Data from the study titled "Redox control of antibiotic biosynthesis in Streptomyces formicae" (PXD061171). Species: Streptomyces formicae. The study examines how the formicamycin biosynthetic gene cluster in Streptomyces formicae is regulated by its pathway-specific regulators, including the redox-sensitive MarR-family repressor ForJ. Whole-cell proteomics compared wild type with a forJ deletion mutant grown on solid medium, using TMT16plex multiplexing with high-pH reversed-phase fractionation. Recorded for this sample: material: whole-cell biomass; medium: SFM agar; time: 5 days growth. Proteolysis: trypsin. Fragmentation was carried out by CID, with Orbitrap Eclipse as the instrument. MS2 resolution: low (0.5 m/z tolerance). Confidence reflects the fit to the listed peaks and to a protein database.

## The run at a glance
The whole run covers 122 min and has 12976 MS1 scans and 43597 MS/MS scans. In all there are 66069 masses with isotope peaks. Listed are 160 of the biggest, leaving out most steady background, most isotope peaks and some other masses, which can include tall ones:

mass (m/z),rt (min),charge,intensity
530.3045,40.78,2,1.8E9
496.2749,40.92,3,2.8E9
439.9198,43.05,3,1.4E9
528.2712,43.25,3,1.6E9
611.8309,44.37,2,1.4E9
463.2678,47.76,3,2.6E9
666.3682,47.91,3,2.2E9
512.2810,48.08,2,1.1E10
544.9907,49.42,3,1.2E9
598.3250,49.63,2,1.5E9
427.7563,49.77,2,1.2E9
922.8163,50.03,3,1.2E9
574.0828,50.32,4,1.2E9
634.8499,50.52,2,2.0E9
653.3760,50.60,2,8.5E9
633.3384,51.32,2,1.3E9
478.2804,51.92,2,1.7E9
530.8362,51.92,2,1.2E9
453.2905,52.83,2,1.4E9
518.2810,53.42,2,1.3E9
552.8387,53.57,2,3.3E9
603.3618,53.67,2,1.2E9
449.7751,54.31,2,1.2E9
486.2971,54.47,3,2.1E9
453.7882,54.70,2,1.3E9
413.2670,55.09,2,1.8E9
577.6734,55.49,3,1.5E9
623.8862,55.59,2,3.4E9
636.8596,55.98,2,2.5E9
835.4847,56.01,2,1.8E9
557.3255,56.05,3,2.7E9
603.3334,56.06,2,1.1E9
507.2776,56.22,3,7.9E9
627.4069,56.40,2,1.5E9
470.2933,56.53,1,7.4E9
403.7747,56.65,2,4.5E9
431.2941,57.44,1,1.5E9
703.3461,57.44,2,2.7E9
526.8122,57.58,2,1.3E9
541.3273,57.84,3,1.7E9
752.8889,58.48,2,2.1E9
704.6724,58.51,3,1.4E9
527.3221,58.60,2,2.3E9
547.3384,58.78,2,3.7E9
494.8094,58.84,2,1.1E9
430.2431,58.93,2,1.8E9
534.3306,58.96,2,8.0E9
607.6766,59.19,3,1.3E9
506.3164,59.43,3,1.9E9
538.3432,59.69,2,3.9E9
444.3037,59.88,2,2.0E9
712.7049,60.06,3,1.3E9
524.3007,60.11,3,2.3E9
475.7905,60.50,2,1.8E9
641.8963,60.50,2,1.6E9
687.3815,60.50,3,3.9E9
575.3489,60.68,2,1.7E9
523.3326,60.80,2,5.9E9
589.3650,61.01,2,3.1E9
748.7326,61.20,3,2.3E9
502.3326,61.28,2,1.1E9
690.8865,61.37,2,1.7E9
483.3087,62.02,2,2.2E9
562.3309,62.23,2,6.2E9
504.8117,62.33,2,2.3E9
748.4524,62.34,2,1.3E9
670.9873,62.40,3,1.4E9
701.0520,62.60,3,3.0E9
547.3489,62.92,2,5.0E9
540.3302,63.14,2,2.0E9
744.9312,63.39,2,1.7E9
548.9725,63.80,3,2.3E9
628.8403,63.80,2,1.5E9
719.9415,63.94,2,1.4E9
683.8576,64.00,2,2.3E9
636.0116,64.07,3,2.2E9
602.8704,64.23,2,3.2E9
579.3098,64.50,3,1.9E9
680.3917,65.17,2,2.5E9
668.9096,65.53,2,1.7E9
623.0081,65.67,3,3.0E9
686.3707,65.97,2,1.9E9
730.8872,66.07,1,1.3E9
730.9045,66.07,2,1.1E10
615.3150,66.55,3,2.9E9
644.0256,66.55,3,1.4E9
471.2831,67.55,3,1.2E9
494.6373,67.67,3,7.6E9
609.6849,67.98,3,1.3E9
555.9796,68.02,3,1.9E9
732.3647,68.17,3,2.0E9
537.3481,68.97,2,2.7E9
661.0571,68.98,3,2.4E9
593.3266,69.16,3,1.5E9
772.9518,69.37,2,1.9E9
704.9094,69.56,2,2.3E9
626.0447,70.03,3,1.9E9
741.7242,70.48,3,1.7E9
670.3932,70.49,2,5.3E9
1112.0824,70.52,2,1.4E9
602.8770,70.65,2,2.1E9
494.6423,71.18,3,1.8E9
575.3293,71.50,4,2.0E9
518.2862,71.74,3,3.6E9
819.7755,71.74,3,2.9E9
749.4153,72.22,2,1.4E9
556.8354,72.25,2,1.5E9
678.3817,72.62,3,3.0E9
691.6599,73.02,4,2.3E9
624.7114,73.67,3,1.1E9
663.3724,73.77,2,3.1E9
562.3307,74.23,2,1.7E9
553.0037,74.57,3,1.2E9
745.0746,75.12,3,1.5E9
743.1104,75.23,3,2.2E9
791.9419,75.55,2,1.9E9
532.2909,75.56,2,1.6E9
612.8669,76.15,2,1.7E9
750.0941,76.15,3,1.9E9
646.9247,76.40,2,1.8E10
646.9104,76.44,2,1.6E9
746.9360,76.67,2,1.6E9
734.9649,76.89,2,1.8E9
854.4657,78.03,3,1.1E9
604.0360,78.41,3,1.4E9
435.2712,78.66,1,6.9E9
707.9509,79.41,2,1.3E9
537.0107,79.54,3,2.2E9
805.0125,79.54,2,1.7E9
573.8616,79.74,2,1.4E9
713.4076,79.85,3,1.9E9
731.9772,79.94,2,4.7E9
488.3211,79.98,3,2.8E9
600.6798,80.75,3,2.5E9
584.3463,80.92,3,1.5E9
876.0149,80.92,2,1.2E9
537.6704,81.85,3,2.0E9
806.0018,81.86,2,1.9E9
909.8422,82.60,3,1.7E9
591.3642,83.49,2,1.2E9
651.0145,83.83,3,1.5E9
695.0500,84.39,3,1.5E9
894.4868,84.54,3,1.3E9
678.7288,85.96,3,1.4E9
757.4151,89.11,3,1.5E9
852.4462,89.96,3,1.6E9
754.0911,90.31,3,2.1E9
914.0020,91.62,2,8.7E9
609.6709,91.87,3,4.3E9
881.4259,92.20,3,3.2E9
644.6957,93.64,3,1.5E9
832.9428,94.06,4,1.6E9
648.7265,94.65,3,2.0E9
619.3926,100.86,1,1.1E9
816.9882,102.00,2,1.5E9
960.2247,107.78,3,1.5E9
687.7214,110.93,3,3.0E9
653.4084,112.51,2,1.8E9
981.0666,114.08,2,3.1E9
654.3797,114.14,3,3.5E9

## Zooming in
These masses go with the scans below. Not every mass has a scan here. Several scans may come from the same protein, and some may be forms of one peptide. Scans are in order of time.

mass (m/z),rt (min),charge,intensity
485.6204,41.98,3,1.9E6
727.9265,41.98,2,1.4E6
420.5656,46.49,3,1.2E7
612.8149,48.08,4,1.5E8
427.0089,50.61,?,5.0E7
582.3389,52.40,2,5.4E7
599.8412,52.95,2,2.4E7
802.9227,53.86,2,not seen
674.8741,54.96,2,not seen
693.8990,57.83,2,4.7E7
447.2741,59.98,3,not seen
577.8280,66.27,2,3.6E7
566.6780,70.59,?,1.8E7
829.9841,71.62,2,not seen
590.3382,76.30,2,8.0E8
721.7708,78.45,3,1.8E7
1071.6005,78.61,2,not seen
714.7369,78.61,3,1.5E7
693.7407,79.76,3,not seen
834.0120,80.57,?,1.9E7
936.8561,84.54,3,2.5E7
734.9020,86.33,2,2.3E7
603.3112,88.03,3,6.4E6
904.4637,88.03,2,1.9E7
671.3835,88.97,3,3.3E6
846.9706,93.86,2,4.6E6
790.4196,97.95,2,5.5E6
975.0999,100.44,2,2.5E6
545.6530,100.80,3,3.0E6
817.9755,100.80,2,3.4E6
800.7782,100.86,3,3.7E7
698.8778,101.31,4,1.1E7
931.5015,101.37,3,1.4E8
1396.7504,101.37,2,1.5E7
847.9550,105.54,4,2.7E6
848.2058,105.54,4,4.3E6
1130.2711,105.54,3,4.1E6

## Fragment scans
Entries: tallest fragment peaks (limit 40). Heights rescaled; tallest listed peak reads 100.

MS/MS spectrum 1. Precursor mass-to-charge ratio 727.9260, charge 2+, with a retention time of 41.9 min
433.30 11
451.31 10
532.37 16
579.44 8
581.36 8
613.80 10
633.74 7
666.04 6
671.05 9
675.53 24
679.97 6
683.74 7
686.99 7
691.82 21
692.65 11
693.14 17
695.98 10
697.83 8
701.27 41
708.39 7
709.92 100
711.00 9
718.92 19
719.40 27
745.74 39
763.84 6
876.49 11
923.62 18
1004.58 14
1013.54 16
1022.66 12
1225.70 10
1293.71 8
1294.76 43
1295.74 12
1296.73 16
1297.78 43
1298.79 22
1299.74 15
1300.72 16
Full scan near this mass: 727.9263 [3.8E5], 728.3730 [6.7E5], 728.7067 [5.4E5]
Ion assignments:
451.31	y1+ +K[TMTpro]
579.44	y2+ +Q
708.39	y3+ +E
923.62	y5+ +TN
1022.66	y6+ +V
433.30	b2+ +[TMTpro]-GA
532.37	b3+ +V
876.49	b6+ +TNE
1004.58	b7+ +Q
718.92	p-H2O++
Plausible peptides: {"[TMTpro]-GAVTNEQK[TMTpro]": "confident, 99%"}

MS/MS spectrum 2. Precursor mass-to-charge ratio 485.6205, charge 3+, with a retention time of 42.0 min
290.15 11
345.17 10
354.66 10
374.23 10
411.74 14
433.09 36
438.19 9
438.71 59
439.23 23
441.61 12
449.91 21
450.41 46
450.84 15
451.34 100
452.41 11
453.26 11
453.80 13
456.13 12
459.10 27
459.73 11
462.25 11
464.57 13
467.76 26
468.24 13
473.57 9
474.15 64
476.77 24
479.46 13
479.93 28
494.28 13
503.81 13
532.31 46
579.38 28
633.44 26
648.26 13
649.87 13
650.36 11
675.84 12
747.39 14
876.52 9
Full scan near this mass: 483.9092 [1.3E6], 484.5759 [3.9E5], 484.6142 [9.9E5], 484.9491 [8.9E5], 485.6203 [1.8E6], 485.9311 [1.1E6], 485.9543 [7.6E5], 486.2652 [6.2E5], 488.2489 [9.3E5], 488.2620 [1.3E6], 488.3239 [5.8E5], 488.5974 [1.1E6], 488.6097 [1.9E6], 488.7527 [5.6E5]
The same neutral mass as scan 1, at another charge and at about the same time. The peaks in common include that scan's b3+, b6+, y1+ and y2+.
Ion assignments:
451.34	y1+ +K[TMTpro]
579.38	y2+ +Q
290.15	y2++
354.66	y3++ +E
411.74	y4++ +N
462.25	y5++ +T
532.31	b3+ +[TMTpro]-GAV
633.44	b4+ +T
747.39	b5+ +N
374.23	b5++
876.52	b6+ +E
438.71	b6++
479.93	p-H2O+++
452.41	y1+ M+1
Plausible peptides: {"[TMTpro]-GAVTNEQK[TMTpro]": "confident, 99%"}

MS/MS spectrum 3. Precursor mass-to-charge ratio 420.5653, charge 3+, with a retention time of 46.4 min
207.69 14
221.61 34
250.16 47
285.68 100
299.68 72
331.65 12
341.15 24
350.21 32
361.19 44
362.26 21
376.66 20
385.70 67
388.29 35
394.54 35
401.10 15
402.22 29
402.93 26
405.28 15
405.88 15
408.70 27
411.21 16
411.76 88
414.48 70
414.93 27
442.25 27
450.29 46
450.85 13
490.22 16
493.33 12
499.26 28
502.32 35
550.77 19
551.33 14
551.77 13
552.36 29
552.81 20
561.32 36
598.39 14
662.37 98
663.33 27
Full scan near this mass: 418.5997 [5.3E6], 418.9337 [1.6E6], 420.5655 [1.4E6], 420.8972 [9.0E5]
Ion assignments:
361.19	y2+ +WR
490.22	y3+ +E
561.32	y4+ +A
662.37	y5+ +T
331.65	y5++
442.25	b1+ +[TMTpro]-H
221.61	b1++
499.26	b2+ +G
250.16	b2++
598.39	b3+ +V
299.68	b3++
350.21	b4++ +T
385.70	b5++ +A
450.29	b6++ +E
341.15	b4-H2O++
663.33	y5+ M+1
Plausible peptides: {"[TMTpro]-HGVTAEWR": "confident, 99%"}

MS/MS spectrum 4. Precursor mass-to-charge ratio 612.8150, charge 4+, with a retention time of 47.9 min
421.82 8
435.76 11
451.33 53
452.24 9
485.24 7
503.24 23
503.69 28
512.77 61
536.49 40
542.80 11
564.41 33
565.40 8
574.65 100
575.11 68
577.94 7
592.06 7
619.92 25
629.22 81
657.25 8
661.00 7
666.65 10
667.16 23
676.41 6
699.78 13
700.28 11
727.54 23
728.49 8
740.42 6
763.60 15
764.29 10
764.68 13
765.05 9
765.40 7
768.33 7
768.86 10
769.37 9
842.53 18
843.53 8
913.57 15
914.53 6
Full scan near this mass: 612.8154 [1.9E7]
Ion assignments: no ion series assigned
Plausible peptides: unassigned

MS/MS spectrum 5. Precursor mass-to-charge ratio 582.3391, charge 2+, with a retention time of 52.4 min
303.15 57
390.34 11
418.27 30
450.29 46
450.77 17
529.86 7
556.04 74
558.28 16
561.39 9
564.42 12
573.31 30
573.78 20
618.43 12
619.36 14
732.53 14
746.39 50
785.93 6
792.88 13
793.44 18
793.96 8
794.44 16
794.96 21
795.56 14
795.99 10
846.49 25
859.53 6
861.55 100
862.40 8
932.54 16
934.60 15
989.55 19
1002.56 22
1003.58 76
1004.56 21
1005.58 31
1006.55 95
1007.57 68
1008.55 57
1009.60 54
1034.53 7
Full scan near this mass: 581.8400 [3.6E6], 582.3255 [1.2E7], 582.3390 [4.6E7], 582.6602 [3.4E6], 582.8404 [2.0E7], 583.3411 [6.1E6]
Ion assignments:
303.15	y3+ +AGR
746.39	y7+
418.27	b1+ +[TMTpro]-I
619.36	b3+ +SN
732.53	b4+ +I
861.55	b5+ +E
932.54	b6+ +A
989.55	b7+ +G
390.34	a1+
573.31	p-H2O++
862.40	b5+ M+1
Plausible peptides: {"[TMTpro]-ISNIEAGR": "confident, 99%"}

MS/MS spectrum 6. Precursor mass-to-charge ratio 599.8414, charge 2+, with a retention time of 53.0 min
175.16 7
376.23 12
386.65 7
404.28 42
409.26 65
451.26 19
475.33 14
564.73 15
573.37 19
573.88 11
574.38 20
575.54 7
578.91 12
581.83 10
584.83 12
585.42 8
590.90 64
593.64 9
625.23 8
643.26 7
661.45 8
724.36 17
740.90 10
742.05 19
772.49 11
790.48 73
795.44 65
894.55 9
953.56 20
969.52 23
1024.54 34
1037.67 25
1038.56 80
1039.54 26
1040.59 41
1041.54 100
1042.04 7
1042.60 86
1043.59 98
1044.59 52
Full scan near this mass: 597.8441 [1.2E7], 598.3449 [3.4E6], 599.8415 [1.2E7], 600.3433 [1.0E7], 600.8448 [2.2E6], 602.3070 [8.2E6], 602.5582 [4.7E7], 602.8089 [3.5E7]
Ion assignments:
175.16	y1+ +R
409.26	y3+ +YA
625.23	y5+ +SE
724.36	y6+ +V
795.44	y7+ +A
404.28	b1+ +[TMTpro]-V
475.33	b2+ +A
574.38	b3+ +V
661.45	b4+ +S
790.48	b5+ +E
953.56	b6+ +Y
1024.54	b7+ +A
772.49	b5-H2O+
376.23	a1+
590.90	p-H2O++
575.54	b3+ M+1
Plausible peptides: {"[TMTpro]-VAVSEYAR": "confident, 99%"}

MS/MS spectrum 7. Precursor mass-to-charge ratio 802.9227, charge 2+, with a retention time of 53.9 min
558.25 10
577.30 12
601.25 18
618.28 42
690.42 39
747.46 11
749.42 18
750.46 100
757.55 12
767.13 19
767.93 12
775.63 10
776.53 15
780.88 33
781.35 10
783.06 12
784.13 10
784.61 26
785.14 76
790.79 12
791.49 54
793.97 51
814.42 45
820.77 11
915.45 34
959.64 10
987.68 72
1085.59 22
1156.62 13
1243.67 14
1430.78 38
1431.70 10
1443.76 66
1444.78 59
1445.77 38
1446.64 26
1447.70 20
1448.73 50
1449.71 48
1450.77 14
Ion assignments:
618.28	y5+
814.42	y7+ +PV
915.45	y8+ +T
1085.59	y10+ +GL
1156.62	y11+ +A
1243.67	y12+ +S
577.30	b4+
690.42	b5+ +L
791.49	b6+ +T
987.68	b8+ +PV
1430.78	b12+
601.25	y5-NH3+
959.64	a8+
793.97	p-H2O++
1431.70	b12+ M+1
Plausible peptides: {"[TMTpro]-GSAGLTPVPC[Carbamidomethyl]ADR": "confident, 99%"}

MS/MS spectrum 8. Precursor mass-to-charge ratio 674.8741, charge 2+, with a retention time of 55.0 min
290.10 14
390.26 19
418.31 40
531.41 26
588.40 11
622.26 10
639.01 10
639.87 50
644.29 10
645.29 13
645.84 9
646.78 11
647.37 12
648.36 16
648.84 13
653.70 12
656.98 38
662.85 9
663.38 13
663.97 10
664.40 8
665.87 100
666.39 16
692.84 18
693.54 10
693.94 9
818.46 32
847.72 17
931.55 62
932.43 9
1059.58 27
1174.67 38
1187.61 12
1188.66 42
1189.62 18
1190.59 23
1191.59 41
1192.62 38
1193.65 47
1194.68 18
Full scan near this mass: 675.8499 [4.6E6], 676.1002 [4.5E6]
Ion assignments:
290.10	y2+ +DR
818.46	y8+
931.55	y9+ +I
418.31	b1+ +[TMTpro]-I
531.41	b2+ +I
588.40	b3+ +G
1059.58	b8+
1174.67	b9+ +D
647.37	y6-NH3+
390.26	a1+
665.87	p-H2O++
932.43	y9+ M+1
Plausible peptides: {"[TMTpro]-IIGPSSAEDR": "confident, 99%"}

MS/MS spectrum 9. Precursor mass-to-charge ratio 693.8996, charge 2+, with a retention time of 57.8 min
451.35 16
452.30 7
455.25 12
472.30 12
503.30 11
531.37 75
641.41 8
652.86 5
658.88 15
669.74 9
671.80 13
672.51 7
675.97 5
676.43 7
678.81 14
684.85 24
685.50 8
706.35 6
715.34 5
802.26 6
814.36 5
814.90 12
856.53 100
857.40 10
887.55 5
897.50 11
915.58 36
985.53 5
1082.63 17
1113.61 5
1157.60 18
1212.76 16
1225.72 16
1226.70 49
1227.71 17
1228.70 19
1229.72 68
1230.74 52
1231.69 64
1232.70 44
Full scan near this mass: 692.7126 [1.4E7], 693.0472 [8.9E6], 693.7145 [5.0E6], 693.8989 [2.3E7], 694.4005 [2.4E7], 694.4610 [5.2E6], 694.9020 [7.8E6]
Ion assignments:
472.30	y4+
672.51	y6+ +SL
856.53	y8+ +PS
985.53	y9+ +E
531.37	b2+ +[TMTpro]-PE
715.34	b4+ +PS
915.58	b6+ +SL
1113.61	b8+ +PT
1212.76	b9+ +V
455.25	y4-NH3+
897.50	b6-H2O+
503.30	a2+
887.55	a6+
684.85	p-H2O++
857.40	y8+ M+1
Plausible peptides: {"[TMTpro]-PEPSSLPTVR": "confident, 99%"}

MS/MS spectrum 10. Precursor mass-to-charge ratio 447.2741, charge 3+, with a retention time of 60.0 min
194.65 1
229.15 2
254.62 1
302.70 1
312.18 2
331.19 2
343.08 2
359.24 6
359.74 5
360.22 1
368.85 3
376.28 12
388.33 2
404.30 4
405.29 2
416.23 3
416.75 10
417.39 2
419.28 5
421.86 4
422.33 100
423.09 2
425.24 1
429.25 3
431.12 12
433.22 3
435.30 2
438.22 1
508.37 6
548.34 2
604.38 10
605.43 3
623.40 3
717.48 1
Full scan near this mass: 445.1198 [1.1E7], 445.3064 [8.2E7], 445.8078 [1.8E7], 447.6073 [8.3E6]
Ion assignments:
508.37	y2+ +GK[TMTpro]
623.40	y3+ +D
312.18	y3++
368.85	y4++ +L
604.38	b3+ +[TMTpro]-ELG
359.24	b4++ +L
416.75	b5++ +D
388.33	y5-H2O++
Plausible peptides: {"[TMTpro]-ELGLDGK[TMTpro]": "fairly confident, 90%"}

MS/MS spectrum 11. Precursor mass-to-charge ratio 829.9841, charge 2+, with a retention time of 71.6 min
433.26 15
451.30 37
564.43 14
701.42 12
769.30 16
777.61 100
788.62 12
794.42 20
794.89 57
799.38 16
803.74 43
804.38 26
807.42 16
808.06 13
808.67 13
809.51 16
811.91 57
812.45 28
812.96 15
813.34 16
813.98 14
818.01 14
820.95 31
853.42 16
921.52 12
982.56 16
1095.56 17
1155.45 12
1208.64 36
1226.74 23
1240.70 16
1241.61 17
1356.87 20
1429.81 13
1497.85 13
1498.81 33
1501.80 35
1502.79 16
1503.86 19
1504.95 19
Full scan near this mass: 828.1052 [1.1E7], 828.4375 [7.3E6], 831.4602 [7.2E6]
Ion assignments:
451.30	y1+ +K[TMTpro]
564.43	y2+ +L
921.52	y5+ +DEI
1226.74	y8+ +AAY
433.26	b1+ +[TMTpro]-Q
853.42	b5+
982.56	b6+ +E
1095.56	b7+ +I
1208.64	b8+ +L
820.95	p-H2O++
Plausible peptides: {"[TMTpro]-QAAYDEILK[TMTpro]": "confident, 99%"}

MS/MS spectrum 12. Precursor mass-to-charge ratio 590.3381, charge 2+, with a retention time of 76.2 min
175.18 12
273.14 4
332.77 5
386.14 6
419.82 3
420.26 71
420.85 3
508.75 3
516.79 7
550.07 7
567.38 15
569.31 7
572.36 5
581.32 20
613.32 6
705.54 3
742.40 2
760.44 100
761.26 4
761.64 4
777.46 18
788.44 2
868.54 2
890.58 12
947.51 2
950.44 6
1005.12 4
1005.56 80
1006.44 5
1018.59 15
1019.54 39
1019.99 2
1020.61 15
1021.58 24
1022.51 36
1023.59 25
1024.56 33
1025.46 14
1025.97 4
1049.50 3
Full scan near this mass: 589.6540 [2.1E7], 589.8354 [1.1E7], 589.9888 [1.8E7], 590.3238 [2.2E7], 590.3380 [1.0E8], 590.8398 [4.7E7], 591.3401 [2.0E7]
Ion assignments:
175.18	y1+ +R
613.32	y5+
760.44	y6+ +F
420.26	b1+ +[TMTpro]-D
567.38	b2+ +F
777.46	b4+ +PI
890.58	b5+ +L
1005.56	b6+ +D
273.14	y2-NH3+
386.14	y3-NH3+
742.40	y6-H2O+
581.32	p-H2O++
761.26	y6+ M+1
1006.44	b6+ M+1
Plausible peptides: {"[TMTpro]-DFPILDR": "confident, 99%"}

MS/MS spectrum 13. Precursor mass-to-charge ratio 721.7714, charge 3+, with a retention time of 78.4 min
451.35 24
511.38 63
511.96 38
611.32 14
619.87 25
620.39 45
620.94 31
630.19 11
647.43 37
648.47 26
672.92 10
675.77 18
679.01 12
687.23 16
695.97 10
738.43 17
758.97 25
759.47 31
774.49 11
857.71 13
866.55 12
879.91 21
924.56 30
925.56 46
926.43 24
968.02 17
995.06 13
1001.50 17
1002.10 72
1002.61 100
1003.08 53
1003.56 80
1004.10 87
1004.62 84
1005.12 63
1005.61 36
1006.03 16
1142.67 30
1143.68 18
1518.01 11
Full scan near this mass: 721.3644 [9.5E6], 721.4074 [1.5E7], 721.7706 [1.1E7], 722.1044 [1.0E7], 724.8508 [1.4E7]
Ion assignments:
451.35	y1+ +K[TMTpro]
511.38	y6++
758.97	y11++
879.91	y13++ +QL
647.43	b3+ +[TMTpro]-TQL
1142.67	b8+
687.23	b10++ +TE
774.49	y4-NH3+
672.92	y9-H2O++
1143.68	b8+ M+1
Plausible peptides: {"[TMTpro]-TQLPGLLDTEAIRK[TMTpro]": "fairly confident, 90%"}

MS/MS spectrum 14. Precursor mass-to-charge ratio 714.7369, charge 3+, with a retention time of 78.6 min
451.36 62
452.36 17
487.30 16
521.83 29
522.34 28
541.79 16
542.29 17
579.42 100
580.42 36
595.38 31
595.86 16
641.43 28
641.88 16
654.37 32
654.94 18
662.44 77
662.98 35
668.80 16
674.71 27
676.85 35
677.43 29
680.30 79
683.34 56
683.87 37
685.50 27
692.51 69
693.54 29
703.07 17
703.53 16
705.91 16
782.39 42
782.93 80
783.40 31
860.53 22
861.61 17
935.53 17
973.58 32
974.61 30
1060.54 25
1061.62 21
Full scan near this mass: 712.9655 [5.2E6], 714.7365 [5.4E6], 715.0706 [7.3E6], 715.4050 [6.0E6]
Ion assignments:
451.36	y1+ +K[TMTpro]
579.42	y2+ +Q
692.51	y3+ +I
935.53	y5+ +DQ
542.29	y6++ +F
641.88	y8++ +LS
860.53	b5+
973.58	b6+ +L
487.30	b6++
1060.54	b7+ +S
782.39	b11++
521.83	b7-H2O++
595.38	b8-H2O++
452.36	y1+ M+1
580.42	y2+ M+1
693.54	y3+ M+1
1061.62	b7+ M+1
Plausible peptides: {"[TMTpro]-ETPVELSFDQIQK[TMTpro]": "confident, 99%"}

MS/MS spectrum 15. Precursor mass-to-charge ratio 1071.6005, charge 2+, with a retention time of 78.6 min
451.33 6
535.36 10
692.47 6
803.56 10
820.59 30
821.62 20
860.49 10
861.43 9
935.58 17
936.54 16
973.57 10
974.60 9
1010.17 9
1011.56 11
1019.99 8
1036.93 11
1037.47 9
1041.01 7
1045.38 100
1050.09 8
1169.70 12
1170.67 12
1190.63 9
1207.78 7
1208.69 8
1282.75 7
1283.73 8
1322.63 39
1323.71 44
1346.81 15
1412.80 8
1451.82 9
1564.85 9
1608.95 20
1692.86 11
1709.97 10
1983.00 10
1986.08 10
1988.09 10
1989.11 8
Same neutral mass as scan 14, in a different charge state and at about the same time. Shared peaks include scan 14's b5+, b6+, y1+, y3+ and y5+.
Ion assignments:
451.33	y1+ +K[TMTpro]
692.47	y3+ +IQ
820.59	y4+ +Q
935.58	y5+ +D
1169.70	y7+ +SF
1282.75	y8+ +L
535.36	b2+ +[TMTpro]-ET
860.49	b5+ +PVE
973.57	b6+ +L
1207.78	b8+ +SF
1322.63	b9+ +D
803.56	y4-NH3+
1190.63	b8-NH3+
821.62	y4+ M+1
Plausible peptides: {"[TMTpro]-ETPVELSFDQIQK[TMTpro]": "confident, 99%"}

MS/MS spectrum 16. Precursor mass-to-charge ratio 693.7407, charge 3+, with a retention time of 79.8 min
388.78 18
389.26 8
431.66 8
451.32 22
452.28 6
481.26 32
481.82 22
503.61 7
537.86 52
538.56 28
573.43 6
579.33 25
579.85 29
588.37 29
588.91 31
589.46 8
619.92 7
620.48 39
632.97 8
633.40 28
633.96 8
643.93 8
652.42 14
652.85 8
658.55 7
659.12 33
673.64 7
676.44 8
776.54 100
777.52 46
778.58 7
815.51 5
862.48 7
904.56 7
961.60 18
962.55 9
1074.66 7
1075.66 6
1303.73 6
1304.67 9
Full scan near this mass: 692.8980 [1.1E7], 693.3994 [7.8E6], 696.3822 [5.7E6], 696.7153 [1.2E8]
Ion assignments:
451.32	y1+ +K[TMTpro]
776.54	y4+ +PDL
388.78	y4++
904.56	y5+ +Q
503.61	y6++ +T
862.48	b5+
961.60	b6+ +V
481.26	b6++
1074.66	b7+ +I
537.86	b7++
588.37	b8++ +T
1303.73	b9+ +Q
652.42	b9++
579.33	b8-H2O++
452.28	y1+ M+1
777.52	y4+ M+1
962.55	b6+ M+1
1075.66	b7+ M+1
Plausible peptides: {"[TMTpro]-IQNAMVITQPDLK[TMTpro]": "confident, 99%"}

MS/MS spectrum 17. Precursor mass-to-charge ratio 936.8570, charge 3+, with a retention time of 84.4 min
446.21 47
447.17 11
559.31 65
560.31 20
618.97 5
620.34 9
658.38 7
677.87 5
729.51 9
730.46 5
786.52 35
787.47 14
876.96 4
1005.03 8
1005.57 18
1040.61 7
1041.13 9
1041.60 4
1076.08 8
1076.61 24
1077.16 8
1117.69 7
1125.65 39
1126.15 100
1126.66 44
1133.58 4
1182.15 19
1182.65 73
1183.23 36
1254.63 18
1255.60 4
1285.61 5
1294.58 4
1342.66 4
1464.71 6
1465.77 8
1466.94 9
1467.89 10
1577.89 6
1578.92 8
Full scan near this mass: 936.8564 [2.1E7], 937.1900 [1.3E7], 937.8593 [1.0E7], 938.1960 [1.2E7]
Ion assignments:
446.21	y4+
559.31	y5+ +L
658.38	y6+ +V
729.51	y7+ +A
1285.61	y13+
1342.66	y14+ +G
786.52	b5+
1254.63	b11+
1466.94	b13+ +VI
1005.03	b19++
1076.08	b21++ +AA
1125.65	b22++ +V
1182.65	b23++ +L
447.17	y4+ M+1
560.31	y5+ M+1
730.46	y7+ M+1
787.47	b5+ M+1
1255.60	b11+ M+1
Plausible peptides: {"[TMTpro]-GPLTIPAGGSVVIGGENNAAAVLPSSR": "fairly confident, 90%"}

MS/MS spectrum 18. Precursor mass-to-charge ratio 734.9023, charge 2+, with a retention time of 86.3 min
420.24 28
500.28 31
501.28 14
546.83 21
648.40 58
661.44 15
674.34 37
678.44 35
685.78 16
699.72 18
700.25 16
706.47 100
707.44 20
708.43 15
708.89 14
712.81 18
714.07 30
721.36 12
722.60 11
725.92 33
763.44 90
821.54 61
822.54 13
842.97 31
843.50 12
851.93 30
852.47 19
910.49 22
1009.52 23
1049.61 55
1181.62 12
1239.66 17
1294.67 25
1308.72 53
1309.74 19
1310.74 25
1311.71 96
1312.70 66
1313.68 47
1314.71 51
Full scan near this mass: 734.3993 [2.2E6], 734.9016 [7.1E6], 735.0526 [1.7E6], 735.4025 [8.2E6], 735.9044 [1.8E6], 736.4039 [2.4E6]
Ion assignments:
706.47	y6+
821.54	y7+ +D
1049.61	y9+ +LD
420.24	b1+ +[TMTpro]-D
648.40	b3+ +LD
763.44	b4+ +D
910.49	b5+ +F
1009.52	b6+ +V
1181.62	b8+ +TA
1294.67	b9+ +I
725.92	p-H2O++
707.44	y6+ M+1
822.54	y7+ M+1
Plausible peptides: {"[TMTpro]-DLDDFVTAIR": "confident, 99%"}

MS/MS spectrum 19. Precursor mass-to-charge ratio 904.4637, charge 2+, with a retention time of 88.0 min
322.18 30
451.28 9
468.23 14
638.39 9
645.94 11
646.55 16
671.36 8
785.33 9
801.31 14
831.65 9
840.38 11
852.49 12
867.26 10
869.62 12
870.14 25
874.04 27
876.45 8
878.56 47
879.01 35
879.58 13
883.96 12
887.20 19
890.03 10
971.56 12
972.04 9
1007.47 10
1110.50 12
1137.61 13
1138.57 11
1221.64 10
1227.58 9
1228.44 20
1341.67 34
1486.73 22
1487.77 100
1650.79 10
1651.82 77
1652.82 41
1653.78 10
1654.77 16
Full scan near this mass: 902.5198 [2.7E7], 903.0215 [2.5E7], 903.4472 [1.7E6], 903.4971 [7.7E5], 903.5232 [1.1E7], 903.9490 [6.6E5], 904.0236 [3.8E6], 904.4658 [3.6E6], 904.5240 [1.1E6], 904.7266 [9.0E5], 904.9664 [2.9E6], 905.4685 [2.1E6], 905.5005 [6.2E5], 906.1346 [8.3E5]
Ion assignments:
322.18	y2+ +FR
671.36	y5+ +FSD
1227.58	y10+
468.23	b1+ +[TMTpro]-Y
638.39	b3+ +LG
1137.61	b7+
1486.73	b10+ +FSD
1138.57	b7+ M+1
Plausible peptides: {"[TMTpro]-YLGIQEEFSDFR": "fairly confident, 90%"}

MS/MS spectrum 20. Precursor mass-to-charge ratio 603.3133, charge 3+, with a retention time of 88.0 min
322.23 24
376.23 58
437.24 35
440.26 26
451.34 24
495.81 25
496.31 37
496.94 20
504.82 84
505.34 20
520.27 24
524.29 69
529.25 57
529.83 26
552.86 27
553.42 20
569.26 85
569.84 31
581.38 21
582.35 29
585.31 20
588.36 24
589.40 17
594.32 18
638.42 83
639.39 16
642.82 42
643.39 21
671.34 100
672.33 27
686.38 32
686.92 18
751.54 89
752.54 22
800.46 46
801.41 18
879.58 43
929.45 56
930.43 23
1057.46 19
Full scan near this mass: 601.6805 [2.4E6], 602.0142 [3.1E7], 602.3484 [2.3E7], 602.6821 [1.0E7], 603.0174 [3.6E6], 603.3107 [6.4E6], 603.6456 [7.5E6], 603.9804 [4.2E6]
Same neutral mass as scan 19, at another charge and at about the same time. Recurring here: that scan's b3+, y2+ and y5+.
Ion assignments:
322.23	y2+ +FR
437.24	y3+ +D
524.29	y4+ +S
671.34	y5+ +F
800.46	y6+ +E
929.45	y7+ +E
1057.46	y8+ +Q
529.25	y8++
581.38	b2+ +[TMTpro]-YL
638.42	b3+ +G
751.54	b4+ +I
879.58	b5+ +Q
504.82	b6++ +E
569.26	b7++ +E
642.82	b8++ +F
686.38	b9++ +S
520.27	y8-H2O++
495.81	b6-H2O++
553.42	a2+
440.26	a1+ or b5++
639.39	b3+ M+1
672.33	y5+ M+1
752.54	b4+ M+1
801.41	y6+ M+1
930.43	y7+ M+1
Plausible peptides: {"[TMTpro]-YLGIQEEFSDFR": "confident, 99%"}

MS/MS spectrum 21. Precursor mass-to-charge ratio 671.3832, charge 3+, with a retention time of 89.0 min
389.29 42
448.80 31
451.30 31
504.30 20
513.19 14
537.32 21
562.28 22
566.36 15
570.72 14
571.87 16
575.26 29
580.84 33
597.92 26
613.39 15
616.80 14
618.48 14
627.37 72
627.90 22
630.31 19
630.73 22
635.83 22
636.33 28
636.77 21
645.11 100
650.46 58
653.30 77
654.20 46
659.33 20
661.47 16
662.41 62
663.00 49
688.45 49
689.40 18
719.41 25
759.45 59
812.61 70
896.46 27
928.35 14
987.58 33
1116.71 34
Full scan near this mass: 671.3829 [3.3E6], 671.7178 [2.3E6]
Ion assignments:
389.29	y3+ +TLR
504.30	y4+ +D
575.26	y5+ +A
688.45	y6+ +L
759.45	y7+ +A
896.46	y8+ +H
448.80	y8++
513.19	y9++ +E
570.72	y10++ +D
987.58	b6+
1116.71	b7+ +E
627.37	b8++ +H
663.00	b9++ +A
719.41	b10++ +L
812.61	b12++ +AD
618.48	b8-H2O++
689.40	y6+ M+1
Plausible peptides: {"[TMTpro]-ILVIEDEHALADTLR": "confident, 99%"}

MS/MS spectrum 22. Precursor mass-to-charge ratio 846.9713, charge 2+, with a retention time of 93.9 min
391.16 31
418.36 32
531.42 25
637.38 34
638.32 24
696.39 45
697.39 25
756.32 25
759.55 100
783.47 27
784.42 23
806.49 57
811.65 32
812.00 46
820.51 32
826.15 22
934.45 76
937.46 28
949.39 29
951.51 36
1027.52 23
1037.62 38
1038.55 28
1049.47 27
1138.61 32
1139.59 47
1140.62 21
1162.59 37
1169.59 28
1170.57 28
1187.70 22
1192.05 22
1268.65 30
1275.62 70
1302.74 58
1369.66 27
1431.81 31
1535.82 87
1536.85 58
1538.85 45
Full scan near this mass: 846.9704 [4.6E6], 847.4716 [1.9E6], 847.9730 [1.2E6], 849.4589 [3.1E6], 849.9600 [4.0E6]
Ion assignments:
391.16	y3+ +ESR
934.45	y8+
1049.47	y9+ +D
1162.59	y10+ +L
1275.62	y11+ +L
418.36	b1+ +[TMTpro]-L
531.42	b2+ +L
759.55	b4+ +LD
1187.70	b8+
1302.74	b9+ +D
1431.81	b10+ +E
1169.59	b8-H2O+
Plausible peptides: {"[TMTpro]-LLLDLSEVDESR": "confident, 99%"}

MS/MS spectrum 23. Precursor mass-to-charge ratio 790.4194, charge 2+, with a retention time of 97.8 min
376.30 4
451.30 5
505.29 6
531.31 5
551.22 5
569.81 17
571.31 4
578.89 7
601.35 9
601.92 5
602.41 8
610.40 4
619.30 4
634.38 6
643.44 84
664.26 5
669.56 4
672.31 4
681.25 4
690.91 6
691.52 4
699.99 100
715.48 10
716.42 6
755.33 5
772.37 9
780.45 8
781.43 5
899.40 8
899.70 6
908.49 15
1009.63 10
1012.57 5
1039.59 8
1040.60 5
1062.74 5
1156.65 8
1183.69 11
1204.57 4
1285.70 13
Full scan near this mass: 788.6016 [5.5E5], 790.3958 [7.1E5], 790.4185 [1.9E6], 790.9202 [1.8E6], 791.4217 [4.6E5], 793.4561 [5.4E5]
Ion assignments:
571.31	y4+
672.31	y5+ +T
1204.57	y11+
376.30	b1+ +[TMTpro]-A
610.40	b3+ +YA
780.45	b5+ +GL
908.49	b7+ +GA
1009.63	b8+ +T
1156.65	b9+ +F
1285.70	b10+ +E
Plausible peptides: {"[TMTpro]-AYAGLGATFELY": "fairly confident, 90%"}

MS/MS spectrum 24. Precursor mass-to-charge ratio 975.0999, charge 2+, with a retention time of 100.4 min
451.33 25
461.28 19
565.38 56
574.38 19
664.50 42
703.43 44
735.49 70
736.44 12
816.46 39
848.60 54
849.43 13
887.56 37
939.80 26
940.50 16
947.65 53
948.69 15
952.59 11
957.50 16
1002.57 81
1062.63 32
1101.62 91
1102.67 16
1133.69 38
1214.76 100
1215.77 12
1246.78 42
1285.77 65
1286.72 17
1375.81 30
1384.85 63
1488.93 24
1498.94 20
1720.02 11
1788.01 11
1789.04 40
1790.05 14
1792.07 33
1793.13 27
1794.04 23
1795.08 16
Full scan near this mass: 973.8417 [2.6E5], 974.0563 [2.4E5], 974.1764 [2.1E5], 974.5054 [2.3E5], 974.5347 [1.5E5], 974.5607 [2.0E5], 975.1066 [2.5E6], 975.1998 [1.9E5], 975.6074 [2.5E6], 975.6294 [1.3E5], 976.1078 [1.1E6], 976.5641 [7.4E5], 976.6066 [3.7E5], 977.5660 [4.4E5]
Ion assignments:
451.33	y1+ +K[TMTpro]
565.38	y2+ +N
664.50	y3+ +V
735.49	y4+ +A
848.60	y5+ +I
947.65	y6+ +V
1062.63	y7+ +D
1133.69	y8+ +A
1246.78	y9+ +L
1375.81	y10+ +E
1488.93	y11+ +L
461.28	b2+ +[TMTpro]-GV
574.38	b3+ +L
703.43	b4+ +E
816.46	b5+ +L
887.56	b6+ +A
1002.57	b7+ +D
1101.62	b8+ +V
1214.76	b9+ +I
1285.77	b10+ +A
1384.85	b11+ +V
1498.94	b12+ +N
736.44	y4+ M+1
849.43	y5+ M+1
948.69	y6+ M+1
1102.67	b8+ M+1
1215.77	b9+ M+1
1286.72	b10+ M+1
Plausible peptides: {"[TMTpro]-GVLELADVIAVNK[TMTpro]": "confident, 99%"}

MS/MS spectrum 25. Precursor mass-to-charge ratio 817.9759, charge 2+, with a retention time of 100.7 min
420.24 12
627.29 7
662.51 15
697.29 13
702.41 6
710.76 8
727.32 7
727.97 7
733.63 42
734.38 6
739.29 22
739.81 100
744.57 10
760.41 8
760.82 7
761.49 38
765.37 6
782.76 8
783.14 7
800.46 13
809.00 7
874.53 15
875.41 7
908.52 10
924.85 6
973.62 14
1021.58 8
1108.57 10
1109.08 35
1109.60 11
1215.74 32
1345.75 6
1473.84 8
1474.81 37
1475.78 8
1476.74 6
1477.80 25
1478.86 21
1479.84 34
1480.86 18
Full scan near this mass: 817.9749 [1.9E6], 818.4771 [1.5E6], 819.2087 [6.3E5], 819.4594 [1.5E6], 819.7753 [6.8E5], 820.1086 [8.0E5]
Ion assignments:
727.32	y6+
874.53	y7+ +F
973.62	y8+ +V
1215.74	y10+ +LE
420.24	b1+ +[TMTpro]-D
662.51	b3+ +LE
761.49	b4+ +V
908.52	b5+ +F
1021.58	b6+ +L
1345.75	b9-H2O+
809.00	p-H2O++
875.41	y7+ M+1
Plausible peptides: {"[TMTpro]-DLEVFLQTLPR": "confident, 99%"}

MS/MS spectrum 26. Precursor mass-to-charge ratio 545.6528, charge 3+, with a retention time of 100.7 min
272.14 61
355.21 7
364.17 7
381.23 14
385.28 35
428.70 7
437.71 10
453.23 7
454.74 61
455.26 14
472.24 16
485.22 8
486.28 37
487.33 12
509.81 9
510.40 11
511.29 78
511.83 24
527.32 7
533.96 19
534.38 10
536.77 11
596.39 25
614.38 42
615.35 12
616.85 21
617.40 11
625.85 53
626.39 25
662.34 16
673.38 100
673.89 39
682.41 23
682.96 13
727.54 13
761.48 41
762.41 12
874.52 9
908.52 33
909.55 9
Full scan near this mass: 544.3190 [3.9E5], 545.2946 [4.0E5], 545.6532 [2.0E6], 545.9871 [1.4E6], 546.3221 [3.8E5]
Same neutral mass as scan 25, at another charge and at about the same time. Recurring here: that scan's b3+, b4+, b5+, y6+ and y7+.
Ion assignments:
272.14	y2+ +PR
385.28	y3+ +L
486.28	y4+ +T
614.38	y5+ +Q
727.54	y6+ +L
364.17	y6++
874.52	y7+ +F
437.71	y7++
662.34	b3+ +[TMTpro]-DLE
761.48	b4+ +V
908.52	b5+ +F
454.74	b5++
511.29	b6++ +L
625.85	b8++ +QT
682.41	b9++ +L
596.39	y5-H2O+
355.21	y6-H2O++
428.70	y7-H2O++
616.85	b8-H2O++
673.38	b9-H2O++
615.35	y5+ M+1
762.41	b4+ M+1
909.55	b5+ M+1
Plausible peptides: {"[TMTpro]-DLEVFLQTLPR": "confident, 99%"}

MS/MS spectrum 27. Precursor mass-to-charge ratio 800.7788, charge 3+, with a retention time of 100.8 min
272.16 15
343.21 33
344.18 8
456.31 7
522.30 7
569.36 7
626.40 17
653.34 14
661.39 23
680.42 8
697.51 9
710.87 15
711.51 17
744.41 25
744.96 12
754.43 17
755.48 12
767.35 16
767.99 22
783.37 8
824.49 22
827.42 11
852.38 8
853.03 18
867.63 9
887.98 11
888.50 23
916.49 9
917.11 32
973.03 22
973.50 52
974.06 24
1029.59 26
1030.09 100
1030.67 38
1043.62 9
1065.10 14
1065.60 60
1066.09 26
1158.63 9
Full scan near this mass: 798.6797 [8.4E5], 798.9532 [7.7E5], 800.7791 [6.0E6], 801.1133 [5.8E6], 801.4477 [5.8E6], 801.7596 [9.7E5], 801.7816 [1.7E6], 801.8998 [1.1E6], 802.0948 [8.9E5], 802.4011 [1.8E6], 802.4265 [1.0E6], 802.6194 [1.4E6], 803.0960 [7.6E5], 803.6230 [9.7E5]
Ion assignments:
272.16	y2+ +PR
343.21	y3+ +A
456.31	y4+ +L
569.36	y5+ +L
626.40	y6+ +G
697.51	y7+ +A
754.43	y8+ +G
867.63	y9+ +I
710.87	b10++
767.35	b11++ +L
852.38	b13++ +IG
887.98	b14++ +A
916.49	b15++ +G
973.50	b16++ +L
1029.59	b17++ +L
1065.10	b18++ +A
680.42	y7-NH3+
1030.67	b7-H2O+
Plausible peptides: {"[TMTpro]-LGQTSQEADWLIGAGLLAPR": "fairly confident, 90%"}

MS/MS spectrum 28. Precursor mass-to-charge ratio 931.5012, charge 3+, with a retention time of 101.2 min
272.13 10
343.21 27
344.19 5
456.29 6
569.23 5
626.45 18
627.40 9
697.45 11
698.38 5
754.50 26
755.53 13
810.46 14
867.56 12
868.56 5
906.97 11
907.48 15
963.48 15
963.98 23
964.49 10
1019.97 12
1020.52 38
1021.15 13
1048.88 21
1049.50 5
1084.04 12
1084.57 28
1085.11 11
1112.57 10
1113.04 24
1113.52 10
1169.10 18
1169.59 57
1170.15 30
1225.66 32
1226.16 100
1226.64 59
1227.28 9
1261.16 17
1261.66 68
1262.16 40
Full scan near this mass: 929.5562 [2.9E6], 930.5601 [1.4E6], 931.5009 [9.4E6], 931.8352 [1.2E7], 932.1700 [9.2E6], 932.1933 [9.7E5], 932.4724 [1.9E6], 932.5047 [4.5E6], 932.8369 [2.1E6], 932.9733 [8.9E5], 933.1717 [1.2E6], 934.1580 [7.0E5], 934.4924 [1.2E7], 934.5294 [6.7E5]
Compared with scan 27, this peptide measures about 392.17 Da heavier. Recurring here: that scan's y2+, y3+, y4+, y5+, y6+ and y8+. Moved by the same mass, divided by the ion's charge: scan 27's b10++ to 906.97 (b13++ here), b14++ to 1084.04 (b17++ here), b15++ to 1113.04 (b18++ here), b16++ to 1169.59 (b19++ here), b17++ to 1225.66 (b20++ here).
Ion assignments:
272.13	y2+ +PR
343.21	y3+ +A
456.29	y4+ +L
569.23	y5+ +L
626.45	y6+ +G
754.50	y8+ +GA
810.46	b4+
906.97	b13++
1020.52	b15++ +LI
1084.04	b17++ +GA
1113.04	b18++ +G
1169.59	b19++ +L
1225.66	b20++ +L
1261.66	b21++ +A
697.45	y7+ or b3+
867.56	y9+ or b5+
963.48	b14++ or y18++
1048.88	y20++ or b16++
627.40	y6+ M+1
755.53	y8+ M+1
Plausible peptides: {"[TMTpro]-QYTLGQTSQEADWLIGAGLLAPR": "fairly confident, 90%"}

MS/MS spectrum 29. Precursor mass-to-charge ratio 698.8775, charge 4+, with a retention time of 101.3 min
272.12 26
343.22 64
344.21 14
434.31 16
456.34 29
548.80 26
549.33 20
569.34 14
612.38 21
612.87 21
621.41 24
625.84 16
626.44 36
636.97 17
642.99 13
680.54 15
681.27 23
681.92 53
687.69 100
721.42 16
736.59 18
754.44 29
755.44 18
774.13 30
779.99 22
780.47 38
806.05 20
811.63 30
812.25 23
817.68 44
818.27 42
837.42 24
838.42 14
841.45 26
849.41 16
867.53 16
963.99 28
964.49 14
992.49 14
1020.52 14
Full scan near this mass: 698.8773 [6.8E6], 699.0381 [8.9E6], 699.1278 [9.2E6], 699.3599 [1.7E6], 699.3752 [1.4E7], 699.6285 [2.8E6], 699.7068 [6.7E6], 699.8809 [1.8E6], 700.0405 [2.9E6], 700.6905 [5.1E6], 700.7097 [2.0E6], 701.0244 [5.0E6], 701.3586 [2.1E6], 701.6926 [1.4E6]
The same neutral mass as scan 28, at another charge and at about the same time. Shared peaks include that scan's b15++, y2+, y3+, y4+, y5+, y6+ and y8+.
Ion assignments:
272.12	y2+ +PR
343.22	y3+ +A
456.34	y4+ +L
569.34	y5+ +L
626.44	y6+ +G
754.44	y8+ +GA
992.49	y19++
1020.52	b15++
434.31	y9++ or b5++
849.41	y16++ or b5-H2O+
867.53	y9+ or b5+
Plausible peptides: {"[TMTpro]-QYTLGQTSQEADWLIGAGLLAPR": "fairly confident, 90%"}

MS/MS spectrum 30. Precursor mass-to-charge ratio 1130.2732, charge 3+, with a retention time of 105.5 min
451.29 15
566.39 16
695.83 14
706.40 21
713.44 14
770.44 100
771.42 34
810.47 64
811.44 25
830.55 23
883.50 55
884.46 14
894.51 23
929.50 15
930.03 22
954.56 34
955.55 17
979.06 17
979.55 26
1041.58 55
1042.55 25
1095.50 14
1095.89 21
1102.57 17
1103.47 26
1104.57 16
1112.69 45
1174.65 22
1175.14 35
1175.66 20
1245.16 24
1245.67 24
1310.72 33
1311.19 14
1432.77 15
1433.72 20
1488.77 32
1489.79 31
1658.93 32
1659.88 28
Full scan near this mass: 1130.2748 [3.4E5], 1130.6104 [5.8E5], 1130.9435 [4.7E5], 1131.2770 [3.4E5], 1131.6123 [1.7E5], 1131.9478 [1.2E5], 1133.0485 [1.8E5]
Ion assignments:
451.29	y1+ +K[TMTpro]
566.39	y2+ +D
713.44	y3+ +M[Oxidation]
770.44	y4+ +G
883.50	y5+ +I
954.56	y6+ +A
1041.58	y7+ +S
1432.77	y10+ +DYL
810.47	b5+
1488.77	b12+
1658.93	b14+ +GL
929.50	b17++ +GAA
979.06	b18++ +V
1174.65	b21++ +DYL
771.42	y4+ M+1
811.44	b5+ M+1
884.46	y5+ M+1
955.55	y6+ M+1
1042.55	y7+ M+1
1489.79	b12+ M+1
1659.88	b14+ M+1
Plausible peptides: {"[TMTpro]-FEAGTPPVSQAVGLGAAVDYLSAIGM[Oxidation]DK[TMTpro]": "fairly confident, 90%"}

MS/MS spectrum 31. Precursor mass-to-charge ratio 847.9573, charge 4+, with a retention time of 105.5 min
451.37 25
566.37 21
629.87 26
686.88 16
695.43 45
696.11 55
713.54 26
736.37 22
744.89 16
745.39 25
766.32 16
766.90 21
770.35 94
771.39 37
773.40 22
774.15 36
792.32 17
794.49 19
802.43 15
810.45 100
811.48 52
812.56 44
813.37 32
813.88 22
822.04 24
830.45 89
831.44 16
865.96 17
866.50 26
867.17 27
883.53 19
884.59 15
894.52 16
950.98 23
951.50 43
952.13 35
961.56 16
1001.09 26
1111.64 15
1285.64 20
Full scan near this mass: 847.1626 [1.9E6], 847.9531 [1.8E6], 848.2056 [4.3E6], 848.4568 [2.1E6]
Same neutral mass as scan 30, in a different charge state and at about the same time. Recurring here: that scan's b5+, y1+, y2+, y3+, y4+ and y5+.
Ion assignments:
451.37	y1+ +K[TMTpro]
566.37	y2+ +D
713.54	y3+ +M[Oxidation]
770.35	y4+ +G
883.53	y5+ +I
865.96	y14++
951.50	y16++ +GL
810.45	b5+
830.45	b14++
792.32	b5-H2O+
695.43	b11++ or y3-H2O+
771.39	y4+ M+1
811.48	b5+ M+1
Plausible peptides: {"[TMTpro]-FEAGTPPVSQAVGLGAAVDYLSAIGM[Oxidation]DK[TMTpro]": "fairly confident, 90%"}

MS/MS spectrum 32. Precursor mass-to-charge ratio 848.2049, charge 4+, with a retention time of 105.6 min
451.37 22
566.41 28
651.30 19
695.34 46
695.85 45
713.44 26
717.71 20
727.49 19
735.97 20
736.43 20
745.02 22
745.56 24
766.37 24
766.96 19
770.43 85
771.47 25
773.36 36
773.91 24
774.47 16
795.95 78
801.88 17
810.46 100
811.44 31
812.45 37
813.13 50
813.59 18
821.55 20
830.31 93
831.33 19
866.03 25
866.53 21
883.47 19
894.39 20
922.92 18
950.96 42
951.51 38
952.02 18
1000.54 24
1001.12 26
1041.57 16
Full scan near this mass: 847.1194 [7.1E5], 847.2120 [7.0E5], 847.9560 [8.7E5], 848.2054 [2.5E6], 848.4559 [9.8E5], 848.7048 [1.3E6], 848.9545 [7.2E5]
Ion assignments:
451.37	y1+ +K[TMTpro]
566.41	y2+ +D
713.44	y3+ +M[Oxidation]
770.43	y4+ +G
883.47	y5+ +I
1041.57	y7+ +SA
866.03	y14++
950.96	y16++ +GL
1000.54	y17++ +V
810.46	b5+
830.31	b14++
771.47	y4+ M+1
811.44	b5+ M+1
Plausible peptides: {"[TMTpro]-FEAGTPPVSQAVGLGAAVDYLSAIGM[Oxidation]DK[TMTpro] selected as M+1": "fairly confident, 90%"}

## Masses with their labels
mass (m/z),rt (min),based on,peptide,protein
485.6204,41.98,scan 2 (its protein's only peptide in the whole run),[TMTpro]-GAVTNEQK[TMTpro],Cell division protein FtsX (A0A291Q9F0) (rests on one peptide)
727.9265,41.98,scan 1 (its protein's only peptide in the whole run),[TMTpro]-GAVTNEQK[TMTpro],Cell division protein FtsX (A0A291Q9F0) (rests on one peptide)
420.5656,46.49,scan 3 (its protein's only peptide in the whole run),[TMTpro]-HGVTAEWR,Uncharacterized protein (A0A291QIJ6) (rests on one peptide)
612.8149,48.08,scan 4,unassigned,-
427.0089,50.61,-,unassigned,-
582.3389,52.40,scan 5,[TMTpro]-ISNIEAGR,Putative DNA-binding protein (A0A291QET7)
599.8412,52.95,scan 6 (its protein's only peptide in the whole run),[TMTpro]-VAVSEYAR,Phosphatidylinositol alpha-mannosyltransferase (A0A291Q497) (rests on one peptide)
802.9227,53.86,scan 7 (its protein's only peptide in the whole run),[TMTpro]-GSAGLTPVPC[Carbamidomethyl]ADR,Exported protease (A0A291Q4K4) (rests on one peptide)
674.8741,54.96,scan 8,[TMTpro]-IIGPSSAEDR,cysteine desulfurase (A0A291Q4Z5)
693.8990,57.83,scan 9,[TMTpro]-PEPSSLPTVR,Putative DNA-binding protein (A0A291QET7)
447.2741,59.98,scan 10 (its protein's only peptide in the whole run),[TMTpro]-ELGLDGK[TMTpro],DUF3152 domain-containing protein (A0ABY3WF28) (rests on one peptide)
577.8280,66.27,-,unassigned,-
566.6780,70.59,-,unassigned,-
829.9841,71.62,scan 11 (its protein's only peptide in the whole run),[TMTpro]-QAAYDEILK[TMTpro],"Transcriptional regulator, TetR family (A0A291Q6U5) (rests on one peptide)"
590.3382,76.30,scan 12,[TMTpro]-DFPILDR,cysteine desulfurase (A0A291Q4Z5)
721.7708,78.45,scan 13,[TMTpro]-TQLPGLLDTEAIRK[TMTpro],cysteine desulfurase (A0A291Q4Z5)
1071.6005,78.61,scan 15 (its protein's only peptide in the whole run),[TMTpro]-ETPVELSFDQIQK[TMTpro],nusG (rests on one peptide)
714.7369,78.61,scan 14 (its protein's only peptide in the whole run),[TMTpro]-ETPVELSFDQIQK[TMTpro],nusG (rests on one peptide)
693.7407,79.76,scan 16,[TMTpro]-IQNAMVITQPDLK[TMTpro],Putative lipoprotein (A0A291QBB2)
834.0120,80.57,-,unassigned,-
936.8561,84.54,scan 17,[TMTpro]-GPLTIPAGGSVVIGGENNAAAVLPSSR,Putative lipoprotein (A0A291QBB2)
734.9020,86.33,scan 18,[TMTpro]-DLDDFVTAIR,ThiJ/PfpI family protein (A0A291QM52)
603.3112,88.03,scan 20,[TMTpro]-YLGIQEEFSDFR,Uncharacterized protein (A0A291Q445)
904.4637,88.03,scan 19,[TMTpro]-YLGIQEEFSDFR,Uncharacterized protein (A0A291Q445)
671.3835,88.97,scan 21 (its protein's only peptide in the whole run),[TMTpro]-ILVIEDEHALADTLR,Response regulator receiver (A0A291Q345) (rests on one peptide)
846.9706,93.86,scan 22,[TMTpro]-LLLDLSEVDESR,Uncharacterized protein (A0A291Q445)
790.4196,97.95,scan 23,[TMTpro]-AYAGLGATFELY,Neutral metalloproteinase (A0A291Q7R8)
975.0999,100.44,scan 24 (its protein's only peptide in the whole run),[TMTpro]-GVLELADVIAVNK[TMTpro],Putative periplasmic protein kinase ArgK and related GTPases of G3E family (A0A291Q1P8) (rests on one peptide)
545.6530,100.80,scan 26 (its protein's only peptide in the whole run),[TMTpro]-DLEVFLQTLPR,"Putative L-lactate dehydrogenase, Iron-sulfur cluster-binding subunit YkgF (A0A291Q2V5) (rests on one peptide)"
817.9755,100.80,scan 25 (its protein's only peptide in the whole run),[TMTpro]-DLEVFLQTLPR,"Putative L-lactate dehydrogenase, Iron-sulfur cluster-binding subunit YkgF (A0A291Q2V5) (rests on one peptide)"
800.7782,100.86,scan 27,[TMTpro]-LGQTSQEADWLIGAGLLAPR,Neutral metalloproteinase (A0A291Q7R8)
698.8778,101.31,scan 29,[TMTpro]-QYTLGQTSQEADWLIGAGLLAPR,Neutral metalloproteinase (A0A291Q7R8)
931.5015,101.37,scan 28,[TMTpro]-QYTLGQTSQEADWLIGAGLLAPR,Neutral metalloproteinase (A0A291Q7R8)
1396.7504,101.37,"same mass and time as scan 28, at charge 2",[TMTpro]-QYTLGQTSQEADWLIGAGLLAPR,Neutral metalloproteinase (A0A291Q7R8)
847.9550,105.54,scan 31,[TMTpro]-FEAGTPPVSQAVGLGAAVDYLSAIGM[Oxidation]DK[TMTpro],cysteine desulfurase (A0A291Q4Z5)
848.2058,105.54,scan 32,[TMTpro]-FEAGTPPVSQAVGLGAAVDYLSAIGM[Oxidation]DK[TMTpro] selected as M+1,cysteine desulfurase (A0A291Q4Z5)
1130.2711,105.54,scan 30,[TMTpro]-FEAGTPPVSQAVGLGAAVDYLSAIGM[Oxidation]DK[TMTpro],cysteine desulfurase (A0A291Q4Z5)

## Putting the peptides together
- Scans 5 and 9: 2 peptides of Putative DNA-binding protein (KY5_5009c, A0A291QET7). These scans cover residues 21-30 and 63-70 of its 303 residues.
- Scans 8, 12, 13, 30, 31 and 32: 4 peptides of cysteine desulfurase (KY5_1842c, A0A291Q4Z5). These scans cover residues 2-22, 283-310 and 334-343 of its 418 residues.
- Scans 16 and 17: 2 peptides of Putative lipoprotein (KY5_3735, A0A291QBB2). These scans cover residues 50-62 and 110-136 of its 248 residues.
- Scans 19, 20 and 22: 2 peptides of Uncharacterized protein (KY5_1257, A0A291Q445). These scans cover residues 131-154 of its 649 residues.
- Scans 23, 27, 28 and 29: 3 peptides of Neutral metalloproteinase (KY5_2644, A0A291Q7R8). These scans cover residues 114-125 and 219-241 of its 366 residues.